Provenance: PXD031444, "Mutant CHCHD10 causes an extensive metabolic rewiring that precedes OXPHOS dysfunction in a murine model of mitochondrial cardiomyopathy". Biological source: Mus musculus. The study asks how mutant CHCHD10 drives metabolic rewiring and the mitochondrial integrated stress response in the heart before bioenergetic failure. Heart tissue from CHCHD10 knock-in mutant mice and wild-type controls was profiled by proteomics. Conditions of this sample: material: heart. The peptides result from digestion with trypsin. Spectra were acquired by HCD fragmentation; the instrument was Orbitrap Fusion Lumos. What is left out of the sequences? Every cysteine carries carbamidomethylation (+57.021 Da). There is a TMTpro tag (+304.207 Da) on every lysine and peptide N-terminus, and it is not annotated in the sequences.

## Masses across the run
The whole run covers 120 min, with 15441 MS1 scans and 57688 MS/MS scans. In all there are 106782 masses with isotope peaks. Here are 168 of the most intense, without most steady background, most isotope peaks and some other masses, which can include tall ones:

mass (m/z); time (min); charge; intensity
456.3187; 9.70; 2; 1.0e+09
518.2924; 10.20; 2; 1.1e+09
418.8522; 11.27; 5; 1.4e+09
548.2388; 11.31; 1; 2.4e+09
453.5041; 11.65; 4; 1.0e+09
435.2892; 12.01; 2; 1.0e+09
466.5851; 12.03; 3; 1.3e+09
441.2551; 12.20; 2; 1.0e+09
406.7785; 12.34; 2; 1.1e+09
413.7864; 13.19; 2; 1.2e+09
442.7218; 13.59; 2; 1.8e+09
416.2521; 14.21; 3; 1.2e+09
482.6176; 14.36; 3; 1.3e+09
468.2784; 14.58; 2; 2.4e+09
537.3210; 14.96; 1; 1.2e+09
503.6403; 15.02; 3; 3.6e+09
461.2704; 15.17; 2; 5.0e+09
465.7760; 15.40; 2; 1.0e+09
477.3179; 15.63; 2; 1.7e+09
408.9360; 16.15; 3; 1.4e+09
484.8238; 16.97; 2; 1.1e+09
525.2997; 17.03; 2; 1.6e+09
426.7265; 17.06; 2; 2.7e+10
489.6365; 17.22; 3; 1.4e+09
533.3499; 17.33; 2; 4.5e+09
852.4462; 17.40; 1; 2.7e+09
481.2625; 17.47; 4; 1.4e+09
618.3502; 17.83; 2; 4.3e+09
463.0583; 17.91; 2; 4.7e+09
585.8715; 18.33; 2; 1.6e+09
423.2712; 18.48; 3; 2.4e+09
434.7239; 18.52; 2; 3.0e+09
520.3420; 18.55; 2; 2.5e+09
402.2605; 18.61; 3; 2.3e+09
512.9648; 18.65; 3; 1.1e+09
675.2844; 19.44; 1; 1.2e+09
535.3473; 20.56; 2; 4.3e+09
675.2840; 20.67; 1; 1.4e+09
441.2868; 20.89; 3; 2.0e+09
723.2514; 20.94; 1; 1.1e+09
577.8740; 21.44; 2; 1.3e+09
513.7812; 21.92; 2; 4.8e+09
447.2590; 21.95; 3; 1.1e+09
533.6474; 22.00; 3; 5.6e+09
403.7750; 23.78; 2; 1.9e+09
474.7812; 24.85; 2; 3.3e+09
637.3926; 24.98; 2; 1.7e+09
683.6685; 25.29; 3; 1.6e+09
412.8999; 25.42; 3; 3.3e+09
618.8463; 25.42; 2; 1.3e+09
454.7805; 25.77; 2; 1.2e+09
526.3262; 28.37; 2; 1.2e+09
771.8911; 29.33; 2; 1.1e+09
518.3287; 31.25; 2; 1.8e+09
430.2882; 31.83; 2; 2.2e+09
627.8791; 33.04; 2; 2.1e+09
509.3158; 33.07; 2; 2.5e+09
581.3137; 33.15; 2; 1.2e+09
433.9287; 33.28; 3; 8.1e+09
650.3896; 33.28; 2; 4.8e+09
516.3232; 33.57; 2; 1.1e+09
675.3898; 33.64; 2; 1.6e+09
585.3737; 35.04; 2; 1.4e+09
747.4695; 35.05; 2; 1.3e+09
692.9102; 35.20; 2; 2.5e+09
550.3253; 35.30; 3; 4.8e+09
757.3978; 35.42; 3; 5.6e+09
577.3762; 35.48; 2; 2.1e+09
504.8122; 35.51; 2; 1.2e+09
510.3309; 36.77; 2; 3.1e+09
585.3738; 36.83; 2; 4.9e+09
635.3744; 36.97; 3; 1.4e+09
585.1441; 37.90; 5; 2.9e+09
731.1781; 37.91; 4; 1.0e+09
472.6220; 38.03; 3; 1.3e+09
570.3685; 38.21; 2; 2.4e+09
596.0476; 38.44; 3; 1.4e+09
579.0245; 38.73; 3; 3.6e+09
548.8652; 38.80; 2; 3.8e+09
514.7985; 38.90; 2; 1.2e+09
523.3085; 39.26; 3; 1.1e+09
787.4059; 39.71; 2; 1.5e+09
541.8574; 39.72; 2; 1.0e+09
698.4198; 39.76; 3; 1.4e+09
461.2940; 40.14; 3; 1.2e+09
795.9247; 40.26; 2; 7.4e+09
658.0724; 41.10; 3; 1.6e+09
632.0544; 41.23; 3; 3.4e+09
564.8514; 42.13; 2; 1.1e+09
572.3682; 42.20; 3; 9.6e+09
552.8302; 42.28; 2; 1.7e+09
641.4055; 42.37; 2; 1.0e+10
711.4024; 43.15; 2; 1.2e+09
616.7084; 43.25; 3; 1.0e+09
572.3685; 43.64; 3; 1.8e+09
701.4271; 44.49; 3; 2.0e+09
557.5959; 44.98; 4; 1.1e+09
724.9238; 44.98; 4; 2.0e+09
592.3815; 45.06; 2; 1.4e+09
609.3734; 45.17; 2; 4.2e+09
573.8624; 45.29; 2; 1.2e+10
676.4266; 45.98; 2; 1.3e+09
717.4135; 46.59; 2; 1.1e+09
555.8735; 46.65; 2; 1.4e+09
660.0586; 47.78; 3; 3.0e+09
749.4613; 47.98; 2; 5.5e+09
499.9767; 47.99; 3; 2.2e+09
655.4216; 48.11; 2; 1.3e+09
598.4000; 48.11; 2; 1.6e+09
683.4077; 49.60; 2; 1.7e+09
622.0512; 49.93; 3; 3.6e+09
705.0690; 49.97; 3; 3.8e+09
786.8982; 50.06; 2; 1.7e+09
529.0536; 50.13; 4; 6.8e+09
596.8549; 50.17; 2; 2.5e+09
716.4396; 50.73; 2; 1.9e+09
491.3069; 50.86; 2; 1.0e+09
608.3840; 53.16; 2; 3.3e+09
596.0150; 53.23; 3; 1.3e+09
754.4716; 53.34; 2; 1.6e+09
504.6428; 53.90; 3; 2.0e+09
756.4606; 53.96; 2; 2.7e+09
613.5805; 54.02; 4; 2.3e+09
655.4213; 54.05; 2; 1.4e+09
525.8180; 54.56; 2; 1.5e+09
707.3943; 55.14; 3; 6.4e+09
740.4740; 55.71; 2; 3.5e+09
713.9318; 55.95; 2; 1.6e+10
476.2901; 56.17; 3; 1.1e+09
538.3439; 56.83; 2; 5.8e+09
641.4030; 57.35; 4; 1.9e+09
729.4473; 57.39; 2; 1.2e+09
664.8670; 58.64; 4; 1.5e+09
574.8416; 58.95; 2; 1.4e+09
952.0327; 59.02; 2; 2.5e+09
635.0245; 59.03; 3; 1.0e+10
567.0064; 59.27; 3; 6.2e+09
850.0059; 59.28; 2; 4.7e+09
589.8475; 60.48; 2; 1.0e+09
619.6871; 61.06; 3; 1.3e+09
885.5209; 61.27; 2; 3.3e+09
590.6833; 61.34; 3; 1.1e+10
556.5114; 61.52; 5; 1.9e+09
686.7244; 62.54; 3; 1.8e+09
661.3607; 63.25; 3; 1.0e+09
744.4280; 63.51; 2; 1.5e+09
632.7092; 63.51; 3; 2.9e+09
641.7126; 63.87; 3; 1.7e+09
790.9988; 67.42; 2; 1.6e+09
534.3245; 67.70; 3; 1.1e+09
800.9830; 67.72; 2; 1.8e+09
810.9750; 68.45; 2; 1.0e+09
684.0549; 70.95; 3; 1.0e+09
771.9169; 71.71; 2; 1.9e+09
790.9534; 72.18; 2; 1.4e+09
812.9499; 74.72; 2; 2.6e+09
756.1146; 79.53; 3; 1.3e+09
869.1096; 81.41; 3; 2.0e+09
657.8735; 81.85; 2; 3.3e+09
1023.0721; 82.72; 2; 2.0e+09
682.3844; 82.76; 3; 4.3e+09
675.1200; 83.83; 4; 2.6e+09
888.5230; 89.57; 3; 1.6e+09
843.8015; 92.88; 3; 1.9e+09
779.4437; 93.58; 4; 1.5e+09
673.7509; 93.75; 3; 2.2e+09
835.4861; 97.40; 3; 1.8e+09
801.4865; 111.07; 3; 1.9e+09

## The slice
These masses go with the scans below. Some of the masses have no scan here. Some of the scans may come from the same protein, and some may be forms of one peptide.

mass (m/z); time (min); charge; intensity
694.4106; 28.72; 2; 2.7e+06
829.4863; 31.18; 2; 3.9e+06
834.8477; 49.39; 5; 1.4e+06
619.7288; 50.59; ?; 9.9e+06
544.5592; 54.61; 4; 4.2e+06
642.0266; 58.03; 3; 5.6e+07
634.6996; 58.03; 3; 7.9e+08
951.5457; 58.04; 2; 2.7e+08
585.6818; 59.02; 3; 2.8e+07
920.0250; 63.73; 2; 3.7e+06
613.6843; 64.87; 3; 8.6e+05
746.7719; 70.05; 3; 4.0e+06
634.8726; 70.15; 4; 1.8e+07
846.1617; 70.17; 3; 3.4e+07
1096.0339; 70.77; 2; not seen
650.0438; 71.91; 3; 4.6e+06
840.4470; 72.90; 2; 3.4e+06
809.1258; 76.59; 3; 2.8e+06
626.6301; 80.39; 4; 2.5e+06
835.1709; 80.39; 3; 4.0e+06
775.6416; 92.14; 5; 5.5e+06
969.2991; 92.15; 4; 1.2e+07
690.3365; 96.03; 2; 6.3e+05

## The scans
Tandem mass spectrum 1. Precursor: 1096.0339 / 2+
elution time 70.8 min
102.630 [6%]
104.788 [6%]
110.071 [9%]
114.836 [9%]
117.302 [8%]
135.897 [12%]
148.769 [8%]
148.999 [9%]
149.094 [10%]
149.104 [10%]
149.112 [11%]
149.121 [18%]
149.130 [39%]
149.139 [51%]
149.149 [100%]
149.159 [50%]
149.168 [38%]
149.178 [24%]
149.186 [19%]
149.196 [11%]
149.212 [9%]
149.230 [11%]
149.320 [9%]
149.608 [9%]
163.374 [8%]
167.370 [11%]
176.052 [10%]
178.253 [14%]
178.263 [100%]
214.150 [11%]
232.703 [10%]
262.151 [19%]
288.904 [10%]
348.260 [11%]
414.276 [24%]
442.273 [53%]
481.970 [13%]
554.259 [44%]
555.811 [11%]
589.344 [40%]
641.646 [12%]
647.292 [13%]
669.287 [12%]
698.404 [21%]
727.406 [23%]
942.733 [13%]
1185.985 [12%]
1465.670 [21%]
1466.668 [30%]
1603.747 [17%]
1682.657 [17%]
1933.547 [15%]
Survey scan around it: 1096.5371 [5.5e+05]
Marked peaks: 262.151 = y2 | 554.259 = y4 | 669.287 = y5 | 1465.670 = y11 | 442.273 = b1 | 589.344 = b2 | 414.276 = a1 | 698.404 = a3 | 110.071 = immonium H | 1466.668 = y11+i
Peptide call: HFHPLFEYFDYESR (prob. 0.90)
From: Vacuolar protein sorting-associated protein 35 (Vps35, Q9EQH3)

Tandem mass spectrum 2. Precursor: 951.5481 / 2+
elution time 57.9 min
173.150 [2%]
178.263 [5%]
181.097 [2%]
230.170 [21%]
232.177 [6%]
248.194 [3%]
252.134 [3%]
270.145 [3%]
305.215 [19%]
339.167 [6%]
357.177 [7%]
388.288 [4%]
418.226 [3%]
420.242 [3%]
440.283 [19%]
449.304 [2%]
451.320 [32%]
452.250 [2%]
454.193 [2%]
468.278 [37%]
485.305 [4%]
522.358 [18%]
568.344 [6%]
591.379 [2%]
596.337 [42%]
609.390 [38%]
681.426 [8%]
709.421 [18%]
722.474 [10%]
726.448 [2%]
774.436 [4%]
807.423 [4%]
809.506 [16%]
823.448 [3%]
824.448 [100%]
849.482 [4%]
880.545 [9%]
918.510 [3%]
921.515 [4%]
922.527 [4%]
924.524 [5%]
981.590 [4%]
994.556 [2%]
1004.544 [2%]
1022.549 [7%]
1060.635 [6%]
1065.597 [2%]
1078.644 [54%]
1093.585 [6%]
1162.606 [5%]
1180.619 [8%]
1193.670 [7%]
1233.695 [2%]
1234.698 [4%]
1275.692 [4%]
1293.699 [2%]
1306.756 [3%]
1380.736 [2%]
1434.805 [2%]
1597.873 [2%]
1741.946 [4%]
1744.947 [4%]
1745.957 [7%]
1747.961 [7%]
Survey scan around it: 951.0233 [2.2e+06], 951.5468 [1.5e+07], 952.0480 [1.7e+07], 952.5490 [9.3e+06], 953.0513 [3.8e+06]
Marked peaks: 451.320 = y1 | 522.358 = y2 | 609.390 = y3 | 722.474 = y4 | 809.506 = y5 | 880.545 = y6 | 981.590 = y7 | 1078.644 = y8 | 1193.670 = y9 | 1306.756 = y10 | 1434.805 = y11 | 468.278 = b1 | 596.337 = b2 | 709.421 = b3 | 824.448 = b4 | 1022.549 = b6 | 1093.585 = b7 | 1180.619 = b8 | 1293.699 = b9 | 1380.736 = b10 | 591.379 = y3-H2O | 1060.635 = y8-H2O | 807.423 = b4-NH3 | 1004.544 = b6-H2O | 1162.606 = b8-H2O | 1275.692 = b9-H2O | 440.283 = a1 | 568.344 = a2 | 681.426 = a3 | 994.556 = a6 | 1065.597 = a7 | 252.134 = PTA-H2O internal | 270.145 = PTA internal | 357.177 = QLD internal | 305.215 = whole tag
Peptide call: YQLDPTASISAK (prob. 0.99)
From: Non-selective voltage-gated ion channel VDAC2 (Vdac2, Q60930)

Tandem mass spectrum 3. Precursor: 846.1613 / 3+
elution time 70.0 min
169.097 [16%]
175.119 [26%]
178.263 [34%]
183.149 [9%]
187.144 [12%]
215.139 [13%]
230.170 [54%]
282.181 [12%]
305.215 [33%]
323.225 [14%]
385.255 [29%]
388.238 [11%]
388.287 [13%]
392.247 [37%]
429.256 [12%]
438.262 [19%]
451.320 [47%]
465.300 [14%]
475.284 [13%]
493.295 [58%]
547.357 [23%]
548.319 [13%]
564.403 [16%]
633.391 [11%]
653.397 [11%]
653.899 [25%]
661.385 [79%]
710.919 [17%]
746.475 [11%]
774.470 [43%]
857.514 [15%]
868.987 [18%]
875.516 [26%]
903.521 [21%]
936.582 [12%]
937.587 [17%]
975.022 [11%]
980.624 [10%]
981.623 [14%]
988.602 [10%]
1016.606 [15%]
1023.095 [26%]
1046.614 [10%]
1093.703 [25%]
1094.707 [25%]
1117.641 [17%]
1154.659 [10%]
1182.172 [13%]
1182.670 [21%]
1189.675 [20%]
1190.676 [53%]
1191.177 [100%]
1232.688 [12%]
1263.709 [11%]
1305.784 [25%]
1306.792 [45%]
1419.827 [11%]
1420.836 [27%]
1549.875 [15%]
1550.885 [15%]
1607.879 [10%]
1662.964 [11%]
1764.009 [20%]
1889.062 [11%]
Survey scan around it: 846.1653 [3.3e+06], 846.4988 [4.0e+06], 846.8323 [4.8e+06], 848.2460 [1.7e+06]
Marked peaks: 175.119 = y1 | 385.255 = y3 | 548.319 = y4 | 980.624 = y5 | 1093.703 = y6 | 547.357 = y6(2+) | 1305.784 = y8 | 653.397 = y8(2+) | 1419.827 = y9 | 392.247 = b1 | 493.295 = b2 | 661.385 = b4 | 774.470 = b5 | 875.516 = b6 | 988.602 = b7 | 1117.641 = b8 | 475.284 = b2-H2O | 857.514 = b6-H2O | 465.300 = a2 | 633.391 = a4 | 746.475 = a5 | 282.181 = PAI internal | 305.215 = whole tag | 1094.707 = y6+i
Peptide call: STPAITLENPDIKYPLR (prob. 0.99)
From: NADH-cytochrome b5 reductase 3 (Cyb5r3, Q9DCN2)

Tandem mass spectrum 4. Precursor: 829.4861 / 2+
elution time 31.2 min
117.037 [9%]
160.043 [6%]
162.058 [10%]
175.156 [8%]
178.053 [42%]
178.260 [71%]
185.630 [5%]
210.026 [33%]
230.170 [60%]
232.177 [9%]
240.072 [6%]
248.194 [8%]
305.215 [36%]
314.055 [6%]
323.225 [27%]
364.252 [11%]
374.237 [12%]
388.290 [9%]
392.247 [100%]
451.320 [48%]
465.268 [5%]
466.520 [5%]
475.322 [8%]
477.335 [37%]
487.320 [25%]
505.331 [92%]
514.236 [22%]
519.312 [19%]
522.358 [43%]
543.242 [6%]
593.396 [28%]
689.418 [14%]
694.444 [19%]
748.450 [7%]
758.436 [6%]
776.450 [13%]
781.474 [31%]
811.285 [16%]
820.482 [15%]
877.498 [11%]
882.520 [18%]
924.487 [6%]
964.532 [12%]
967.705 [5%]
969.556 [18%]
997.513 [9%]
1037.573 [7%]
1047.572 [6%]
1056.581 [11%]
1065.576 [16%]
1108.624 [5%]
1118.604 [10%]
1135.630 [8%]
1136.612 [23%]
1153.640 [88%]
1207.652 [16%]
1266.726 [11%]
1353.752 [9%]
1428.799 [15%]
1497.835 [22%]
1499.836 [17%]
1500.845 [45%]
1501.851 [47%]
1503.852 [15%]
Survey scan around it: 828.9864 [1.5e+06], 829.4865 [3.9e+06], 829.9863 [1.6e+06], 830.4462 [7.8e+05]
Marked peaks: 451.320 = y1 | 522.358 = y2 | 593.396 = y3 | 694.444 = y4 | 781.474 = y5 | 882.520 = y6 | 969.556 = y7 | 1056.581 = y8 | 1153.640 = y9 | 1266.726 = y10 | 392.247 = b1 | 505.331 = b2 | 689.418 = b4 | 776.450 = b5 | 877.498 = b6 | 964.532 = b7 | 1065.576 = b8 | 1136.612 = b9 | 1207.652 = b10 | 1135.630 = y9-H2O | 487.320 = b2-H2O | 758.436 = b5-H2O | 1047.572 = b8-H2O | 1118.604 = b9-H2O | 364.252 = a1 | 477.335 = a2 | 748.450 = a5 | 1108.624 = a9 | 820.482 = parent-H2O(2+) | 305.215 = whole tag
Peptide call: SLPSSTSTAAK (prob. 0.99)
From: Protein phosphatase 1 regulatory subunit 12A (Ppp1r12a, Q9DBR7)

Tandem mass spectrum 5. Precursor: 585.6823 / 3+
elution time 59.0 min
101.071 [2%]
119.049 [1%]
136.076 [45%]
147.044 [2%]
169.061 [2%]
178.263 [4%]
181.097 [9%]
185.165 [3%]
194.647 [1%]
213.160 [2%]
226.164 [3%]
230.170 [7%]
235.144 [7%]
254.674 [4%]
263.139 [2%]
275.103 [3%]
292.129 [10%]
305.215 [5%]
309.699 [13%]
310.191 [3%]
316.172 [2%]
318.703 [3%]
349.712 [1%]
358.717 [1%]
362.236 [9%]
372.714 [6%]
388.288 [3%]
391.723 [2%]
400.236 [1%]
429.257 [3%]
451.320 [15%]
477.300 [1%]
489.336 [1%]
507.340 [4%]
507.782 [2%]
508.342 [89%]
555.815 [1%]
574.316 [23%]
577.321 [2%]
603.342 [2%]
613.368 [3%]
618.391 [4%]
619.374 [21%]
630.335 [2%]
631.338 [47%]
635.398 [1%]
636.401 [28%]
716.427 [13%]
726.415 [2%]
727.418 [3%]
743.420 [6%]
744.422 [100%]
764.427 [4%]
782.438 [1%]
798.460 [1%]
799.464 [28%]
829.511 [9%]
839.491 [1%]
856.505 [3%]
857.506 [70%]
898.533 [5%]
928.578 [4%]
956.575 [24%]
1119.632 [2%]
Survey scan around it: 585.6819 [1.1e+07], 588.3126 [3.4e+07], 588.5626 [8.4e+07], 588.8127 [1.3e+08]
Marked peaks: 451.320 = y1 | 226.164 = y1(2+) | 508.342 = y2 | 254.674 = y2(2+) | 636.401 = y3 | 318.703 = y3(2+) | 799.464 = y4 | 400.236 = y4(2+) | 898.533 = y5 | 362.236 = b1 | 574.316 = b3 | 631.338 = b4 | 744.422 = b5 | 857.506 = b6 | 956.575 = b7 | 1119.632 = b8 | 618.391 = y3-H2O | 619.374 = y3-NH3 | 310.191 = y3-NH3(2+) | 782.438 = y4-NH3 | 391.723 = y4-NH3(2+) | 726.415 = b5-H2O | 839.491 = b6-H2O | 603.342 = a4 | 716.427 = a5 | 829.511 = a6 | 928.578 = a7 | 185.165 = LV-CO internal | 213.160 = LV internal | 235.144 = VY-CO internal | 263.139 = VY internal | 292.129 = YQ internal | 101.071 = immonium Q | 136.076 = immonium Y | 305.215 = whole tag
Peptide call: GPN(deam)GLLVYQGK (prob. 0.98)
From: NADH-cytochrome b5 reductase 3 (Cyb5r3, Q9DCN2)

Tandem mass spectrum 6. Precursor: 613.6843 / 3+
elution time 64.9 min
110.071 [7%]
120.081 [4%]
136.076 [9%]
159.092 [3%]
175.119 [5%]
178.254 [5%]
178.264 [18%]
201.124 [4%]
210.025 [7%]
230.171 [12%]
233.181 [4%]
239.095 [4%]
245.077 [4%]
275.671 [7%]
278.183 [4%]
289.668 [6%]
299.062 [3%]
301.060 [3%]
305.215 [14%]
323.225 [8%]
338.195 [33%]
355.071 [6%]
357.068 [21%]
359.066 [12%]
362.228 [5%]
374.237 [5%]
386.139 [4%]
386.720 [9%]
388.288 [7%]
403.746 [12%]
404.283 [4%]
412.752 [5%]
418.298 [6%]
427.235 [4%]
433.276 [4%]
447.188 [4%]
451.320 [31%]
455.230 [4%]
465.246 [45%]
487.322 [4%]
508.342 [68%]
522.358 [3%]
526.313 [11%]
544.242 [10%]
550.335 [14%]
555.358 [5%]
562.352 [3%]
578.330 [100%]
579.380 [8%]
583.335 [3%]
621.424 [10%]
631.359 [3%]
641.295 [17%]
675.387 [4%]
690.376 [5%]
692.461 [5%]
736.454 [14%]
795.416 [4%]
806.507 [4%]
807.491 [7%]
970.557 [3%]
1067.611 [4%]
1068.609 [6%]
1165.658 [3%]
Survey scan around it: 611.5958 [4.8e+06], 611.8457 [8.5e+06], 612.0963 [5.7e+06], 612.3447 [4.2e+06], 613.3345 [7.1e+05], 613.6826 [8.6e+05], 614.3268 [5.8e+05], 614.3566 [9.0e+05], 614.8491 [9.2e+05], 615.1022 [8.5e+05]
Marked peaks: 451.320 = y1 | 508.342 = y2 | 621.424 = y3 | 736.454 = y4 | 807.491 = y5 | 970.557 = y6 | 1067.611 = y7 | 631.359 = y9(2+) | 465.246 = b1 | 578.330 = b2 | 675.387 = b3 | 550.335 = a2 | 447.188 = PYAD internal | 455.230 = PPPY internal | 544.242 = PPYAD internal | 641.295 = PPPYAD internal | 136.076 = immonium Y | 305.215 = whole tag | 1068.609 = y7+i
Peptide call: CIPPPYADLGK (prob. 0.99)
From: Non-selective voltage-gated ion channel VDAC2 (Vdac2, Q60930)

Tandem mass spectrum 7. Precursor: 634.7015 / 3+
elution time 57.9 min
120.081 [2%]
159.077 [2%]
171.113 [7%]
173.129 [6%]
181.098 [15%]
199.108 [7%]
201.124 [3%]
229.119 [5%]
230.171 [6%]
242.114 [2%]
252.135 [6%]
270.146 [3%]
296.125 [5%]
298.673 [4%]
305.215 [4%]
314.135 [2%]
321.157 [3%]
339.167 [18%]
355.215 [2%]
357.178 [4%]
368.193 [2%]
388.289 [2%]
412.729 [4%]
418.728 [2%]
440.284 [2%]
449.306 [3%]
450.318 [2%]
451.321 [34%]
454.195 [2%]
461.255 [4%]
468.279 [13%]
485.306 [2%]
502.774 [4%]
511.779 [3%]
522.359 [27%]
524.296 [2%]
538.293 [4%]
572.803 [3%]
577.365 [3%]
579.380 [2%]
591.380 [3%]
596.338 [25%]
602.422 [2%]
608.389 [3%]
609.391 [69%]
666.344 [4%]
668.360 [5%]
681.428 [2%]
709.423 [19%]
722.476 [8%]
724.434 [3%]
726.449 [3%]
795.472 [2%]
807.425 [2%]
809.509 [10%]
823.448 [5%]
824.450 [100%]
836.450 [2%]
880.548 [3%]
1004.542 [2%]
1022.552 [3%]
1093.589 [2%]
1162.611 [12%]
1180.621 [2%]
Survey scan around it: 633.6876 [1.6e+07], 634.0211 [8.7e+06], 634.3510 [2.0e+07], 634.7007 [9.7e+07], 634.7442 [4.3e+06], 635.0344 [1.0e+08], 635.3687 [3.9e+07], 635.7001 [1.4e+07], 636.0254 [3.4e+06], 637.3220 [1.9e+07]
The same neutral mass as scan 2, in a different charge state and at about the same time. Recurring here: scan 2's b7, b8, y1, y2, y3, y4, y5 and y6.
Marked peaks: 451.321 = y1 | 522.359 = y2 | 609.391 = y3 | 722.476 = y4 | 809.509 = y5 | 880.548 = y6 | 468.279 = b1 | 596.338 = b2 | 709.423 = b3 | 824.450 = b4 | 1022.552 = b6 | 1093.589 = b7 | 1180.621 = b8 | 591.380 = y3-H2O | 807.425 = b4-NH3 | 1004.542 = b6-H2O | 1162.611 = b8-H2O | 440.284 = a1 | 681.428 = a3 | 159.077 = AS internal | 171.113 = PT-CO internal | 173.129 = SI-CO internal | 181.098 = PT-H2O internal | 199.108 = PT internal | 201.124 = SI internal | 229.119 = LD internal | 252.135 = PTA-H2O internal | 270.146 = PTA internal | 296.125 = DPT-H2O internal | 314.135 = DPT internal | 357.178 = QLD internal | 305.215 = whole tag
Peptide call: YQLDPTASISAK (prob. 0.99)
From: Non-selective voltage-gated ion channel VDAC2 (Vdac2, Q60930)

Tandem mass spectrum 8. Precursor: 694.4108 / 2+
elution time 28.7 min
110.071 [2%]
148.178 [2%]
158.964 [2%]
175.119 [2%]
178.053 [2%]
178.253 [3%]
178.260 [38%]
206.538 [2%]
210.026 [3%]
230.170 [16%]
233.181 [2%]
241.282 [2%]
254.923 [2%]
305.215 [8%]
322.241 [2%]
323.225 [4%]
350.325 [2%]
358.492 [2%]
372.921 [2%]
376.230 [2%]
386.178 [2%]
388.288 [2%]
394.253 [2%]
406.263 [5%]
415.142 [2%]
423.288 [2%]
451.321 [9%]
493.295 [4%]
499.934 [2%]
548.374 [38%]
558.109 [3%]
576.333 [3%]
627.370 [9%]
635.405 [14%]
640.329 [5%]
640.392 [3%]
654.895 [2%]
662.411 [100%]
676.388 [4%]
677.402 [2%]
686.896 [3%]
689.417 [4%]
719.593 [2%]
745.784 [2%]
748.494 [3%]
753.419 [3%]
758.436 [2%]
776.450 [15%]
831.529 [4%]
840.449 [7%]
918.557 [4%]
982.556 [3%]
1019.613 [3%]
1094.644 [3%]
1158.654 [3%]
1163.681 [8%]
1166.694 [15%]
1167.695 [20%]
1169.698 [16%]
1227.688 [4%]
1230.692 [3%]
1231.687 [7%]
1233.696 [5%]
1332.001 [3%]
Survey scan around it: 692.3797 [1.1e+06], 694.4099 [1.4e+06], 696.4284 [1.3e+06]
Marked peaks: 451.321 = y1 | 548.374 = y2 | 635.405 = y3 | 748.494 = y4 | 982.556 = y6 | 406.263 = b1 | 493.295 = b2 | 640.329 = b3 | 753.419 = b4 | 840.449 = b5 | 831.529 = y5-CH4SO | 918.557 = y6-CH4SO | 576.333 = b3-CH4SO | 689.417 = b4-CH4SO | 776.450 = b5-CH4SO | 662.411 = parent-CH4SO(2+) | 305.215 = whole tag
Peptide call: TSM(ox)LSPK (prob. 0.99)
From: Vacuolar protein sorting-associated protein 35 (Vps35, Q9EQH3)

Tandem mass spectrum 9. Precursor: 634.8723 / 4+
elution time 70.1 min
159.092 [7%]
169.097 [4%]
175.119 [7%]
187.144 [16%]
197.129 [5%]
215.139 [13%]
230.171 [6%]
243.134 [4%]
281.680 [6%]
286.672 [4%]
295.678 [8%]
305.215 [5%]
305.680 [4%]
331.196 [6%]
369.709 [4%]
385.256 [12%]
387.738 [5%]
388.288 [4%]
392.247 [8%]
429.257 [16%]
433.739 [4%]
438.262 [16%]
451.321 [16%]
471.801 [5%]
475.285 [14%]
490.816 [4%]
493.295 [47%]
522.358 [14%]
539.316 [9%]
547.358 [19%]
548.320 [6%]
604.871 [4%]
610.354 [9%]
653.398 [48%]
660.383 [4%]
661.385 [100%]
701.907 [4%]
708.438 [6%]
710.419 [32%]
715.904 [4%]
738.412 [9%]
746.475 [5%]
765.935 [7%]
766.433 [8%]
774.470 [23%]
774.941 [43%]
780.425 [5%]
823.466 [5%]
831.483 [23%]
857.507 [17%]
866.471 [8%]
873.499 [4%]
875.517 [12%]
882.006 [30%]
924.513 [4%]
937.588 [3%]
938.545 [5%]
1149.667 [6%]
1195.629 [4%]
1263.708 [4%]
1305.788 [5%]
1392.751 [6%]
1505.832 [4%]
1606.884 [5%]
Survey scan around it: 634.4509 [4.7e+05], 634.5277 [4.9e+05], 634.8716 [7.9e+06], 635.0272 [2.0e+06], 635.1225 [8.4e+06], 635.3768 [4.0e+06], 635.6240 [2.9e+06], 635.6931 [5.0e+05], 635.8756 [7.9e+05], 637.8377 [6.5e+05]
Same neutral mass as scan 3, at another charge and at about the same time. Recurring here: scan 3's b5, b6, y1, y3, y4, y6(2+), y8 and y8(2+).
Marked peaks: 175.119 = y1 | 385.256 = y3 | 548.320 = y4 | 490.816 = y5(2+) | 547.358 = y6(2+) | 604.871 = y7(2+) | 1305.788 = y8 | 653.398 = y8(2+) | 710.419 = y9(2+) | 774.941 = y10(2+) | 831.483 = y11(2+) | 882.006 = y12(2+) | 938.545 = y13(2+) | 392.247 = b1 | 493.295 = b2 | 661.385 = b4 | 774.470 = b5 | 875.517 = b6 | 701.907 = y9-NH3(2+) | 765.935 = y10-H2O(2+) | 766.433 = y10-NH3(2+) | 873.499 = y12-NH3(2+) | 475.285 = b2-H2O | 857.507 = b6-H2O | 746.475 = a5 | 169.097 = PA internal | 187.144 = IT-CO internal | 197.129 = IT-H2O internal | 215.139 = IT internal | 243.134 = LE internal | 305.215 = whole tag
Peptide call: STPAITLENPDIKYPLR (prob. 0.99)
From: NADH-cytochrome b5 reductase 3 (Cyb5r3, Q9DCN2)

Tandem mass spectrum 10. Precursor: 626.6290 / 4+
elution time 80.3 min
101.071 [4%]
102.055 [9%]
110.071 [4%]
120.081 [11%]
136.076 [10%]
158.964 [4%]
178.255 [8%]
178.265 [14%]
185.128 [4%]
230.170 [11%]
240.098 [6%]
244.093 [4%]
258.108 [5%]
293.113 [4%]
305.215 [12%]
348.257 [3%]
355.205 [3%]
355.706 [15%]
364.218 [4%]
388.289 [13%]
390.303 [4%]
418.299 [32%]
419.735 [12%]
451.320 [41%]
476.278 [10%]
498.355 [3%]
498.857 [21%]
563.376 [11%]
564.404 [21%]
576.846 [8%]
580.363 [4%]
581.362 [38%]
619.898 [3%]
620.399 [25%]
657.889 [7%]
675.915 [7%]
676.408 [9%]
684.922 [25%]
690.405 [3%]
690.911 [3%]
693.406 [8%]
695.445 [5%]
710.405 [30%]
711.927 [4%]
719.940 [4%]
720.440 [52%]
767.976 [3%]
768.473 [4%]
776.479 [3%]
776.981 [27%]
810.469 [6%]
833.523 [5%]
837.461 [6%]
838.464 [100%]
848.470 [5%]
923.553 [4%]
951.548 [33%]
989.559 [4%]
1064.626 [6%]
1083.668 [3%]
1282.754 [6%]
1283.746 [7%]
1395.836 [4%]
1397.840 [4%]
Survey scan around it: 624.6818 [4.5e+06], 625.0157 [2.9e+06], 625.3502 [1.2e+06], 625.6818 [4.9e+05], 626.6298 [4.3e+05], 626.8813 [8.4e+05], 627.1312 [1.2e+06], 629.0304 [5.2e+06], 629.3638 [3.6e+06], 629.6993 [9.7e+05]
Marked peaks: 451.320 = y1 | 564.404 = y2 | 498.857 = y3(2+) | 563.376 = y4(2+) | 620.399 = y5(2+) | 684.922 = y6(2+) | 720.440 = y7(2+) | 776.981 = y8(2+) | 833.523 = y9(2+) | 418.299 = b1 | 581.362 = b2 | 710.405 = b3 | 838.464 = b4 | 951.548 = b5 | 1064.626 = b6 | 675.915 = y6-H2O(2+) | 676.408 = y6-NH3(2+) | 711.927 = y7-NH3(2+) | 767.976 = y8-H2O(2+) | 768.473 = y8-NH3(2+) | 390.303 = a1 | 810.469 = a4 | 923.553 = a5 | 185.128 = LA internal | 240.098 = EQ-H2O internal | 244.093 = EN internal | 258.108 = EQ internal | 293.113 = YE internal | 101.071 = immonium Q | 102.055 = immonium E | 136.076 = immonium Y | 305.215 = whole tag
Peptide call: LYEQILAENEKLK (prob. 0.99)
From: Protein phosphatase 1 regulatory subunit 12A (Ppp1r12a, Q9DBR7)

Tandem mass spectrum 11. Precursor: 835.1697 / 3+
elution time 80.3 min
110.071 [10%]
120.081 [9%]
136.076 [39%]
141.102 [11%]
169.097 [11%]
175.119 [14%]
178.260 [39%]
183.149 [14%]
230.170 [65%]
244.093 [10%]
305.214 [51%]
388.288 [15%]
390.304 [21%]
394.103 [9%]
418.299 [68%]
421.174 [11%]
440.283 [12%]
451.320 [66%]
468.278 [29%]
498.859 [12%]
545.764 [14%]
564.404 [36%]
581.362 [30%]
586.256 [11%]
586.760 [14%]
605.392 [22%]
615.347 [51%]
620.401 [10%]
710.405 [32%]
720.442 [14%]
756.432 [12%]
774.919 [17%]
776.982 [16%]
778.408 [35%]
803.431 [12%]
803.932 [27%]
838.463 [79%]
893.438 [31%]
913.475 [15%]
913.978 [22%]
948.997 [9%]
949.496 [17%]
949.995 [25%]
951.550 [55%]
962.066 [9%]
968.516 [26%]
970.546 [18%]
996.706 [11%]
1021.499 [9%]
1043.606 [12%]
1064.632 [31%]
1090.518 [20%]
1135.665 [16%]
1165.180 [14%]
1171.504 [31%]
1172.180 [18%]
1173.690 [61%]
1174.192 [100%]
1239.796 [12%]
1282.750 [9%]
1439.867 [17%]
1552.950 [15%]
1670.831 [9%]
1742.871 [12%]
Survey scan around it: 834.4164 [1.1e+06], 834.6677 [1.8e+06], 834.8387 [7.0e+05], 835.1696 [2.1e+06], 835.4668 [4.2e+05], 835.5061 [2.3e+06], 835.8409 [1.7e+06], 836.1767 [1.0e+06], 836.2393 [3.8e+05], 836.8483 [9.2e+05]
Same neutral mass as scan 10, at another charge and at about the same time. Shared peaks include that scan's b5, b6, y1, y2, y3(2+), y5(2+), y7(2+) and y8(2+).
Marked peaks: 451.320 = y1 | 564.404 = y2 | 996.706 = y3 | 498.859 = y3(2+) | 1239.796 = y5 | 620.401 = y5(2+) | 1439.867 = y7 | 720.442 = y7(2+) | 1552.950 = y8 | 776.982 = y8(2+) | 962.066 = y11(2+) | 1043.606 = y12(2+) | 418.299 = b1 | 581.362 = b2 | 710.405 = b3 | 838.463 = b4 | 951.550 = b5 | 1064.632 = b6 | 1135.665 = b7 | 970.546 = b11(2+) | 390.304 = a1 | 421.174 = YEQ internal | 136.076 = immonium Y | 305.214 = whole tag
Peptide call: LYEQILAENEKLK (prob. 0.99)
From: Protein phosphatase 1 regulatory subunit 12A (Ppp1r12a, Q9DBR7)

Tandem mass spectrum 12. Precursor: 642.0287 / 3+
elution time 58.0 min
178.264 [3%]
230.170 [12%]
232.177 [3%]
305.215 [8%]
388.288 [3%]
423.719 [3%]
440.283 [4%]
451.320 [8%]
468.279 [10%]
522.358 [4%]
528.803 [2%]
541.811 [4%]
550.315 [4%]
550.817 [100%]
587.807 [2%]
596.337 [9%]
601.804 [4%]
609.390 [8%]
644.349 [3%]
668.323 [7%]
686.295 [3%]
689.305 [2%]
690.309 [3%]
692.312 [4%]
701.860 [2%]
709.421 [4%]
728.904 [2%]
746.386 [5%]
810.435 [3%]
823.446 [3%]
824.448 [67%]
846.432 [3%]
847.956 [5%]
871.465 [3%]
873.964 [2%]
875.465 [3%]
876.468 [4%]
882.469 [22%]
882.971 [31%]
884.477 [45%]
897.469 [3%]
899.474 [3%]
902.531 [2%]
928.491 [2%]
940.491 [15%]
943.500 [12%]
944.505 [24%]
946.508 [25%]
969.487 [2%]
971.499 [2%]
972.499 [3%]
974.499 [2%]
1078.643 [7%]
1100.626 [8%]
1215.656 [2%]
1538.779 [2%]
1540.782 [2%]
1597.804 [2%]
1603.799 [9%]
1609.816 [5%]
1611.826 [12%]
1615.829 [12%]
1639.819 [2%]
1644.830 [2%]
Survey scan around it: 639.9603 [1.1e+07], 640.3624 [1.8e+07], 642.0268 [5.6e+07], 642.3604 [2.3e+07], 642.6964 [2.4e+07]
Marked peaks: none
Peptide call: not identified

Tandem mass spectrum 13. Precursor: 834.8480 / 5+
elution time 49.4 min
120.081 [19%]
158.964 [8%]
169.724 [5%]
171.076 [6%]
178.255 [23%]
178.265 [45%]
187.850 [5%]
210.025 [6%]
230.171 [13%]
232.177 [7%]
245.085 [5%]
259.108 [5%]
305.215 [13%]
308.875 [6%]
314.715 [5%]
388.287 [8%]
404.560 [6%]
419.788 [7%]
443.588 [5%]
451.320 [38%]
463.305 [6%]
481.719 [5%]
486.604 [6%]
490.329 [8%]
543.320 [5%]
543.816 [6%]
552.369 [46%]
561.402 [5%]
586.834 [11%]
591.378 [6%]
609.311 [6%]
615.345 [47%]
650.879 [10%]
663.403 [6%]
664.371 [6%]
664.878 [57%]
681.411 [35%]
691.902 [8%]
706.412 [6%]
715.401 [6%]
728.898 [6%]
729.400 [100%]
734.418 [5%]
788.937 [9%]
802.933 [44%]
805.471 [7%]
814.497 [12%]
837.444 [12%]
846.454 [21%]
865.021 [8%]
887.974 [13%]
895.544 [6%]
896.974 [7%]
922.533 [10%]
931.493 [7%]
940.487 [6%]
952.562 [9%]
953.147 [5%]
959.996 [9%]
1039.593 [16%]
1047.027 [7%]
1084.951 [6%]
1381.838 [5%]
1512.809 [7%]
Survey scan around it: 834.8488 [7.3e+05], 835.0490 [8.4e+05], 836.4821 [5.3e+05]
Marked peaks: 451.320 = y1 | 552.369 = y2 | 681.411 = y3 | 895.544 = y5 | 952.562 = y6 | 1039.593 = y7 | 814.497 = y10(2+) | 865.021 = y11(2+) | 922.533 = y12(2+) | 419.788 = b2(2+) | 463.305 = b3(2+) | 543.320 = b4(2+) | 586.834 = b5(2+) | 615.345 = b6(2+) | 664.878 = b7(2+) | 729.400 = b8(2+) | 802.933 = b9(2+) | 846.454 = b10(2+) | 896.974 = b11(2+) | 940.487 = b12(2+) | 663.403 = y3-H2O | 837.444 = b10-H2O(2+) | 887.974 = b11-H2O(2+) | 931.493 = b12-H2O(2+) | 959.996 = b13-H2O(2+) | 1047.027 = b15-H2O(2+) | 490.329 = GK internal | 591.378 = TGK internal | 120.081 = immonium F | 305.215 = whole tag | 543.816 = b4(2+)+i
Peptide call: TKSCSGVEFSTSGSSNTDTGKVSGTLETK via the M+1 peak (prob. 0.95)
From: Non-selective voltage-gated ion channel VDAC2 (Vdac2, Q60930)

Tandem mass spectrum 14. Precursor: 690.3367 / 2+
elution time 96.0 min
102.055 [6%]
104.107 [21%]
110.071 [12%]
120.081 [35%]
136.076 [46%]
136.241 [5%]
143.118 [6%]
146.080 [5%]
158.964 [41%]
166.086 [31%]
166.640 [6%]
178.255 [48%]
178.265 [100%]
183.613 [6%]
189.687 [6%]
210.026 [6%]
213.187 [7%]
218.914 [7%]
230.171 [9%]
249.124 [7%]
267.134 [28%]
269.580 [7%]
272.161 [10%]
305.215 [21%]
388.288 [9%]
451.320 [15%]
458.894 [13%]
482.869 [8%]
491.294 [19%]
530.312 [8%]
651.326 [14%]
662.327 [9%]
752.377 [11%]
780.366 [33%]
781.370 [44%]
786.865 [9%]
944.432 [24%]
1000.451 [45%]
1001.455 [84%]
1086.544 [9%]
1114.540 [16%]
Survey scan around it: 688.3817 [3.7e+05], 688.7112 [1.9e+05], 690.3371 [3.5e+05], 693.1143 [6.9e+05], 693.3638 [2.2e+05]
Marked peaks: 166.086 = y1 | 267.134 = y2 | 491.294 = b1 | 651.326 = b2 | 780.366 = b3 | 1000.451 = b5 | 249.124 = y2-H2O | 752.377 = a3 | 272.161 = GLT internal | 102.055 = immonium E | 120.081 = immonium F | 136.076 = immonium Y | 305.215 = whole tag
Peptide call: WCEYGLTF (prob. 0.99)
From: Non-selective voltage-gated ion channel VDAC2 (Vdac2, Q60930)

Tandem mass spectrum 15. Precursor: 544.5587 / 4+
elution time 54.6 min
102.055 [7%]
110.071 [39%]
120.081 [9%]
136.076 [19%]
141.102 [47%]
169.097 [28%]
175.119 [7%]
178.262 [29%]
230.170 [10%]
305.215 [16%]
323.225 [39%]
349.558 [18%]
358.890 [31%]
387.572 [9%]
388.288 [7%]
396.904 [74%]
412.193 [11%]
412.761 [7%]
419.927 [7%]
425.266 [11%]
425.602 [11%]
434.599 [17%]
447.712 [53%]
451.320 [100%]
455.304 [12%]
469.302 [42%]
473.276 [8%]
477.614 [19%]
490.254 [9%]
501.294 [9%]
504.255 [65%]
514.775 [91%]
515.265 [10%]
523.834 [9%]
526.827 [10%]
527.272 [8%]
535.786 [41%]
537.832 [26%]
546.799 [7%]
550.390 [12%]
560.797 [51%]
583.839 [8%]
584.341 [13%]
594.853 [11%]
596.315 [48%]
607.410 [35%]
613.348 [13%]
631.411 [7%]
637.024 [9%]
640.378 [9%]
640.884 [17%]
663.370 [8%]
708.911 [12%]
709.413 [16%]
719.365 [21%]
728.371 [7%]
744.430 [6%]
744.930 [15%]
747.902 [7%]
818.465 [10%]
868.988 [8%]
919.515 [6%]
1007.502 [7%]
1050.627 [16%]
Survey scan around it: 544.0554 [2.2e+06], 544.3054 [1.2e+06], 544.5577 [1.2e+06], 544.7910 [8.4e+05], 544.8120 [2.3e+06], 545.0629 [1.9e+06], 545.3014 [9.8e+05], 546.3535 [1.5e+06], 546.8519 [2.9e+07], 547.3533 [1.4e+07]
Marked peaks: none
Peptide call: unassigned

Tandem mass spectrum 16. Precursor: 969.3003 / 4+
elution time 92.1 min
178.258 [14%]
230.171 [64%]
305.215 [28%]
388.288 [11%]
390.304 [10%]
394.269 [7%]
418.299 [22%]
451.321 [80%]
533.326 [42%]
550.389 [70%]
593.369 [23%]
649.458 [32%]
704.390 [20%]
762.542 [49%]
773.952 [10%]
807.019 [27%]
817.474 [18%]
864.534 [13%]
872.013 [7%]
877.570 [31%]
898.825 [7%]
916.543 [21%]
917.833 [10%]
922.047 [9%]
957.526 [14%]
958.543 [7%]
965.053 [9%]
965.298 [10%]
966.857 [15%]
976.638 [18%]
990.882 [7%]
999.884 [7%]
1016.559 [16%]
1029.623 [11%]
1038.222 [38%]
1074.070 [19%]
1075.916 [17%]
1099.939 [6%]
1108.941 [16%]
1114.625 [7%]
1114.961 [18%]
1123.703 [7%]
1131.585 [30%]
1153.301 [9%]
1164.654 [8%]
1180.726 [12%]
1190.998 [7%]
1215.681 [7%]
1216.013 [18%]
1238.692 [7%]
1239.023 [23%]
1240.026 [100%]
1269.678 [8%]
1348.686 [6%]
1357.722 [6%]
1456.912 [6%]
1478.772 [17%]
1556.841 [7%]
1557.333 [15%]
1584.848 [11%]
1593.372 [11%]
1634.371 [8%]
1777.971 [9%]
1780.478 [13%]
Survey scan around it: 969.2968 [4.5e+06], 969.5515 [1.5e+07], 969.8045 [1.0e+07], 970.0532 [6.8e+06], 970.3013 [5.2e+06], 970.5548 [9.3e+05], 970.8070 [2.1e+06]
Marked peaks: 451.321 = y1 | 550.389 = y2 | 649.458 = y3 | 762.542 = y4 | 877.570 = y5 | 976.638 = y6 | 1123.703 = y7 | 1180.726 = y8 | 807.019 = y9(2+) | 864.534 = y10(2+) | 922.047 = y11(2+) | 1164.654 = y16(2+) | 1114.625 = y25(3+) | 418.299 = b1 | 533.326 = b2 | 704.390 = b4 | 817.474 = b5 | 916.543 = b6 | 1029.623 = b7 | 593.369 = b8(2+) | 773.952 = b11(2+) | 872.013 = b13(2+) | 1016.559 = b16(2+) | 1074.070 = b17(2+) | 1131.585 = b18(2+) | 898.825 = b19(3+) | 917.833 = b20(3+) | 966.857 = b21(3+) | 999.884 = b22(3+) | 1556.841 = b23(2+) | 1038.222 = b23(3+) | 1075.916 = b24(3+) | 1108.941 = b25(3+) | 390.304 = a1 | 965.053 = parent-NH3(4+) | 305.215 = whole tag | 965.298 = parent-NH3(4+)+i | 1114.961 = y25(3+)+i | 1557.333 = b23(2+)+i
Peptide call: IDGNLVIRPYTPVSSDDDKGFVDLVVK (prob. 0.99)
From: NADH-cytochrome b5 reductase 3 (Cyb5r3, Q9DCN2)

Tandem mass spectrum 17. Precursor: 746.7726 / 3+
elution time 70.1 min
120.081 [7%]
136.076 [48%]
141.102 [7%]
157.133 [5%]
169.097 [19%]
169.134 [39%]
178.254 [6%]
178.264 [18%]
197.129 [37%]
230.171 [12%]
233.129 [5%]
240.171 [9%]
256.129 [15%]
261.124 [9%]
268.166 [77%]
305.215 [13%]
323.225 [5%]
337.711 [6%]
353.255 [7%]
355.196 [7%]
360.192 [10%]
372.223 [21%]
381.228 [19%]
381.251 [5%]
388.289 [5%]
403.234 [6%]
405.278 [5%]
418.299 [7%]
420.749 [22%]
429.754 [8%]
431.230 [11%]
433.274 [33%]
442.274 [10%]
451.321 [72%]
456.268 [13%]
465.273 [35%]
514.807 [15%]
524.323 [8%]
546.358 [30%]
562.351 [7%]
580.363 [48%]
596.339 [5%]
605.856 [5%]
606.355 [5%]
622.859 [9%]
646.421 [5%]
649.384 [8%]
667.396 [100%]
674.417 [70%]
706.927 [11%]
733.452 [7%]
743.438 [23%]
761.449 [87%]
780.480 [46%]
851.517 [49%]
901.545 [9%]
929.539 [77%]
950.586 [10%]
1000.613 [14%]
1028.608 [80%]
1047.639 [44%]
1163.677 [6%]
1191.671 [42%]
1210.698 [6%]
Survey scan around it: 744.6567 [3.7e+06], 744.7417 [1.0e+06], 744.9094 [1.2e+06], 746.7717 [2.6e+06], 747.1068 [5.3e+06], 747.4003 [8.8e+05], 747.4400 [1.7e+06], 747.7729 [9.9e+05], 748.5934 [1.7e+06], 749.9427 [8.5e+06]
Marked peaks: 451.321 = y1 | 580.363 = y2 | 667.396 = y3 | 780.480 = y4 | 851.517 = y5 | 950.586 = y6 | 1047.639 = y7 | 524.323 = y7(2+) | 1210.698 = y8 | 605.856 = y8(2+) | 433.274 = b1 | 546.358 = b2 | 674.417 = b3 | 761.449 = b4 | 929.539 = b6 | 1028.608 = b7 | 1191.671 = b8 | 562.351 = y2-H2O | 649.384 = y3-H2O | 743.438 = b4-H2O | 405.278 = a1 | 646.421 = a3 | 733.452 = a4 | 901.545 = a6 | 1000.613 = a7 | 1163.677 = a8 | 141.102 = PA-CO internal | 169.097 = PA internal | 169.134 = PV-CO internal | 197.129 = PV internal | 233.129 = YP-CO internal | 256.129 = SPA internal | 261.124 = YP internal | 268.166 = PAV internal | 355.196 = SPAV internal | 360.192 = VYP internal | 381.251 = PVAL internal | 431.230 = PAVY internal | 136.076 = immonium Y | 305.215 = whole tag | 606.355 = y8(2+)+i
Peptide call: QLQSPAVYPVALSEK (prob. 0.99)
From: Nicotinate phosphoribosyltransferase (Naprt, Q8CC86)

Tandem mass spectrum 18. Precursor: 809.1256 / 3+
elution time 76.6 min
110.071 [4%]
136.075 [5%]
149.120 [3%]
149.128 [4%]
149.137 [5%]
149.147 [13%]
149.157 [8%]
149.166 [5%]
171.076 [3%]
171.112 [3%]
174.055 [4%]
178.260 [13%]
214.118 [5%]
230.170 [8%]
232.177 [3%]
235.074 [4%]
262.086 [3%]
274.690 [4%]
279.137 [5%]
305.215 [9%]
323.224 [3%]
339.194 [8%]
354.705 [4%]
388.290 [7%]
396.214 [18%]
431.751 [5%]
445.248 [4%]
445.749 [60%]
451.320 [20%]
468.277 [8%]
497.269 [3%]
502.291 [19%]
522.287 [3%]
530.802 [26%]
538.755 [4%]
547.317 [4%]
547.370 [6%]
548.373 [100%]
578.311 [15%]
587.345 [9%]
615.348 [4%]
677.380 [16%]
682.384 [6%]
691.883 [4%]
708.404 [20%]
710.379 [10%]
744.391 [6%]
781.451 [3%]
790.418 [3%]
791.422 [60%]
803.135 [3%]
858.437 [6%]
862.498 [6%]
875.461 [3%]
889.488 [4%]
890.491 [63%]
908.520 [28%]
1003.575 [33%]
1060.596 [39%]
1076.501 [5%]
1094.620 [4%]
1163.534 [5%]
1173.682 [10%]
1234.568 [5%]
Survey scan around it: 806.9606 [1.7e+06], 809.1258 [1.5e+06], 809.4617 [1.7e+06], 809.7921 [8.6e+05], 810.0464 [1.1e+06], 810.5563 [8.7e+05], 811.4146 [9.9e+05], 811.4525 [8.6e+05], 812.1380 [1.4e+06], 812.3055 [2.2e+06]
Marked peaks: 451.320 = y1 | 548.373 = y2 | 274.690 = y2(2+) | 708.404 = y3 | 354.705 = y3(2+) | 908.520 = y5 | 1094.620 = y7 | 578.311 = b3 | 677.380 = b4 | 791.422 = b5 | 890.491 = b6 | 1003.575 = b7 | 1060.596 = b8 | 1173.682 = b9 | 862.498 = a6 | 171.112 = IG internal | 214.118 = VN internal | 262.086 = TC internal | 305.215 = whole tag
Peptide call: GSEVNVIGIGTSVVTCPK (prob. 0.99)
From: Nicotinate phosphoribosyltransferase (Naprt, Q8CC86)

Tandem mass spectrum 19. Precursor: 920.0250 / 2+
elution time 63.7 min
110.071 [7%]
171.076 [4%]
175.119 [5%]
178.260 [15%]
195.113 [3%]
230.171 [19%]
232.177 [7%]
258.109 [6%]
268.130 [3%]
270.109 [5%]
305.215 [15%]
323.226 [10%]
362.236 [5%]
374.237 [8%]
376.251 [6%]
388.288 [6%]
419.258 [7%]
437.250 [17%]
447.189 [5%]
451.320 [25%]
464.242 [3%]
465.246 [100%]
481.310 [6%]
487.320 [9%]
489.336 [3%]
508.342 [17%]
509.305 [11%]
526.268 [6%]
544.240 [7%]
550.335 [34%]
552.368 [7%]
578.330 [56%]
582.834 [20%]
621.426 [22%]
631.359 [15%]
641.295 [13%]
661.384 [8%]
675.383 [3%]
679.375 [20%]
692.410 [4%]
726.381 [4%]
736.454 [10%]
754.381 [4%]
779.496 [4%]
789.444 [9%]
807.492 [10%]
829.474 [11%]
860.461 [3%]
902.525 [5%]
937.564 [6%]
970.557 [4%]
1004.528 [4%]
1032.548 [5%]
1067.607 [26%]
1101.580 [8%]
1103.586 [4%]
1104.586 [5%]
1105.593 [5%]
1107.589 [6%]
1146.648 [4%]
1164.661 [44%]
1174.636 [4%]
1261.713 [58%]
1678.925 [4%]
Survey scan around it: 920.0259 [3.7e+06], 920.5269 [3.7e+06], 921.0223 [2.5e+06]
The same neutral mass as scan 6, in a different charge state. Recurring here: that scan's y1, y2, y3, y4, y5, y6, y7 and y9(2+).
Marked peaks: 451.320 = y1 | 508.342 = y2 | 621.426 = y3 | 736.454 = y4 | 807.492 = y5 | 970.557 = y6 | 1067.607 = y7 | 1164.661 = y8 | 582.834 = y8(2+) | 1261.713 = y9 | 631.359 = y9(2+) | 465.246 = b1 | 578.330 = b2 | 675.383 = b3 | 1032.548 = b6 | 1103.586 = b7 | 1146.648 = y8-H2O | 437.250 = a1 | 550.335 = a2 | 195.113 = PP internal | 447.189 = PYAD internal | 526.268 = PPPYA internal | 544.240 = PPYAD internal | 641.295 = PPPYAD internal | 305.215 = whole tag | 1104.586 = b7+i | 1105.593 = b7+2i
Peptide call: CIPPPYADLGK (prob. 0.99)
From: Non-selective voltage-gated ion channel VDAC2 (Vdac2, Q60930)

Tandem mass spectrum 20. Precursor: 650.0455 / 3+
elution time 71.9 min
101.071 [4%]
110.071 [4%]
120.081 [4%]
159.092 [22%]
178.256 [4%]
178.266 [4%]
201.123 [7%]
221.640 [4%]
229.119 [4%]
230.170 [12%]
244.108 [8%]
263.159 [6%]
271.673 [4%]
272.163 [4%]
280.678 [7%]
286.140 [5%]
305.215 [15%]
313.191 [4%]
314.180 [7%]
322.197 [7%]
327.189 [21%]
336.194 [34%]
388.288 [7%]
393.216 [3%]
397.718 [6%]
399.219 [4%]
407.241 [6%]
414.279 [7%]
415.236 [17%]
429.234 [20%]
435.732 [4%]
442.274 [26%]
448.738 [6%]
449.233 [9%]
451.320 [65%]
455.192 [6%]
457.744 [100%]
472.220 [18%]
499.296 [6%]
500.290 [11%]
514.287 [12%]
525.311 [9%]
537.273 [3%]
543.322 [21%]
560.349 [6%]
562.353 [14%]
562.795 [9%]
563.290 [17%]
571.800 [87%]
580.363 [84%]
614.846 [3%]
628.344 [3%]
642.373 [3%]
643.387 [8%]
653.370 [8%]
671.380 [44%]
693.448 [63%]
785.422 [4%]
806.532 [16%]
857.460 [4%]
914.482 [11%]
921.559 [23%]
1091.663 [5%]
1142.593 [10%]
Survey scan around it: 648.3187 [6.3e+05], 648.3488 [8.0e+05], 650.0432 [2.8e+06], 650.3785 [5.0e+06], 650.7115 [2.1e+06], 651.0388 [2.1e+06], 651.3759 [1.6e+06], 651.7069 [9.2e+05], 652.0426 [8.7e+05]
Marked peaks: 451.320 = y1 | 580.363 = y2 | 693.448 = y3 | 806.532 = y4 | 921.559 = y5 | 1091.663 = y7 | 442.274 = b1 | 221.640 = b1(2+) | 543.322 = b2 | 272.163 = b2(2+) | 671.380 = b3 | 336.194 = b3(2+) | 857.460 = b4 | 429.234 = b4(2+) | 914.482 = b5 | 457.744 = b5(2+) | 514.287 = b6(2+) | 1142.593 = b7 | 571.800 = b7(2+) | 628.344 = b8(2+) | 562.353 = y2-H2O | 525.311 = b2-H2O | 263.159 = b2-H2O(2+) | 653.370 = b3-H2O | 327.189 = b3-H2O(2+) | 448.738 = b5-H2O(2+) | 449.233 = b5-NH3(2+) | 562.795 = b7-H2O(2+) | 563.290 = b7-NH3(2+) | 414.279 = a1 | 643.387 = a3 | 201.123 = ID-CO internal | 229.119 = ID internal | 244.108 = WG internal | 286.140 = GID internal | 472.220 = WGID internal | 101.071 = immonium Q | 110.071 = immonium H | 159.092 = immonium W | 305.215 = whole tag
Peptide call: HTQWGIDILEK (prob. 0.99)
From: Formin-binding protein 1 (Fnbp1, Q80TY0)

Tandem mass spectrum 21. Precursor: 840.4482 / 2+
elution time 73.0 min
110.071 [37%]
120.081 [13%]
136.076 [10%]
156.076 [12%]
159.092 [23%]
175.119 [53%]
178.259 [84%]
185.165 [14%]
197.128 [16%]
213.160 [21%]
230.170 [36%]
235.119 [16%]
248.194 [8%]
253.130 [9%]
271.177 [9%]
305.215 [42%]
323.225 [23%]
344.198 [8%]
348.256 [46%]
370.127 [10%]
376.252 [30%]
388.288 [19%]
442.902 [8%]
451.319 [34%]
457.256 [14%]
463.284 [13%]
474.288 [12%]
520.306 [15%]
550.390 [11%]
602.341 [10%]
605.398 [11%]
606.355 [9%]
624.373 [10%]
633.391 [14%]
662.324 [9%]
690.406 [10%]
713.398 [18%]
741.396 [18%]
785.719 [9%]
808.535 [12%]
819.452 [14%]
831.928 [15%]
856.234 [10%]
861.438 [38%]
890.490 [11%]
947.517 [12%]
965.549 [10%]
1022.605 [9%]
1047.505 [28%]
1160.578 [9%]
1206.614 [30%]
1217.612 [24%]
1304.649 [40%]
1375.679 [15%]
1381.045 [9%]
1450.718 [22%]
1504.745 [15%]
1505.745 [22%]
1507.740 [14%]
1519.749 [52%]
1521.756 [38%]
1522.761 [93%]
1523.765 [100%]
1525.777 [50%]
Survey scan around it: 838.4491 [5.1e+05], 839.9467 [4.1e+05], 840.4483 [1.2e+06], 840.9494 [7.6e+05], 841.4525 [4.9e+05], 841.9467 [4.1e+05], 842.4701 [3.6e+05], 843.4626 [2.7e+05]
Marked peaks: 175.119 = y1 | 474.288 = y3 | 602.341 = y5 | 861.438 = y8 | 1047.505 = y10 | 1160.578 = y11 | 1217.612 = y12 | 1304.649 = y13 | 376.252 = b1 | 463.284 = b2 | 520.306 = b3 | 633.391 = b4 | 690.406 = b5 | 819.452 = b6 | 890.490 = b7 | 947.517 = b8 | 1206.614 = b11 | 271.177 = y2-NH3 | 457.256 = y3-NH3 | 348.256 = a1 | 605.398 = a4 | 831.928 = parent-NH3(2+) | 159.092 = immonium W | 305.215 = whole tag
Peptide call: ASGLGEAGMGAWLR (prob. 0.99)
From: Phosphatidylinositol 3,4,5-trisphosphate 5-phosphatase 2 (Inppl1, Q6P549)

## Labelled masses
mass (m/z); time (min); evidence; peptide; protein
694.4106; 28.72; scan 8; TSM(ox)LSPK; Vps35
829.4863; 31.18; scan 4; SLPSSTSTAAK; Ppp1r12a
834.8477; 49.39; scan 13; TKSCSGVEFSTSGSSNTDTGKVSGTLETK via the M+1 peak; Vdac2
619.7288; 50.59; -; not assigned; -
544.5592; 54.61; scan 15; not assigned; -
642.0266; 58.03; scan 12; not assigned; -
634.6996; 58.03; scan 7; YQLDPTASISAK; Vdac2
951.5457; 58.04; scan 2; YQLDPTASISAK; Vdac2
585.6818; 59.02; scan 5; GPN(deam)GLLVYQGK; Cyb5r3
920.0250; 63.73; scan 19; CIPPPYADLGK; Vdac2
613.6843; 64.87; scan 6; CIPPPYADLGK; Vdac2
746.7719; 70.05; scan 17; QLQSPAVYPVALSEK; Naprt
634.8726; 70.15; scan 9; STPAITLENPDIKYPLR; Cyb5r3
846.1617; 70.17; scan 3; STPAITLENPDIKYPLR; Cyb5r3
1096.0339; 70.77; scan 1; HFHPLFEYFDYESR; Vps35
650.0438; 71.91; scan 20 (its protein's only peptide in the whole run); HTQWGIDILEK; Fnbp1 (rests on one peptide)
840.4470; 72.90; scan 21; ASGLGEAGMGAWLR; Inppl1
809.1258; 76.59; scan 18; GSEVNVIGIGTSVVTCPK; Naprt
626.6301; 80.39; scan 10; LYEQILAENEKLK; Ppp1r12a
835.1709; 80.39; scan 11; LYEQILAENEKLK; Ppp1r12a
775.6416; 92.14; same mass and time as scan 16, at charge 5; IDGNLVIRPYTPVSSDDDKGFVDLVVK; Cyb5r3
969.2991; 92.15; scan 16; IDGNLVIRPYTPVSSDDDKGFVDLVVK; Cyb5r3
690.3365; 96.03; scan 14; WCEYGLTF; Vdac2

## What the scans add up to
- Scans 1 and 8: 2 peptides of Vacuolar protein sorting-associated protein 35 (Vps35, Q9EQH3). These scans cover residues 55-61 and 420-433 of its 796 residues.
- Scans 2, 6, 7, 13, 14 and 19: 4 peptides of Non-selective voltage-gated ion channel VDAC2 (Vdac2, Q60930). These scans cover residues 14-24, 45-73, 76-83 and 237-248 of its 295 residues.
- Scans 3, 5, 9 and 16: 3 peptides of NADH-cytochrome b5 reductase 3 (Cyb5r3, Q9DCN2). These scans cover residues 30-46, 85-111 and 144-154 of its 301 residues.
- Scans 4, 10 and 11: 2 peptides of Protein phosphatase 1 regulatory subunit 12A (Ppp1r12a, Q9DBR7). These scans cover residues 585-595 and 934-946 of its 1029 residues.
- Scans 17 and 18: 2 peptides of Nicotinate phosphoribosyltransferase (Naprt, Q8CC86). These scans cover residues 370-387 and 510-524 of its 538 residues.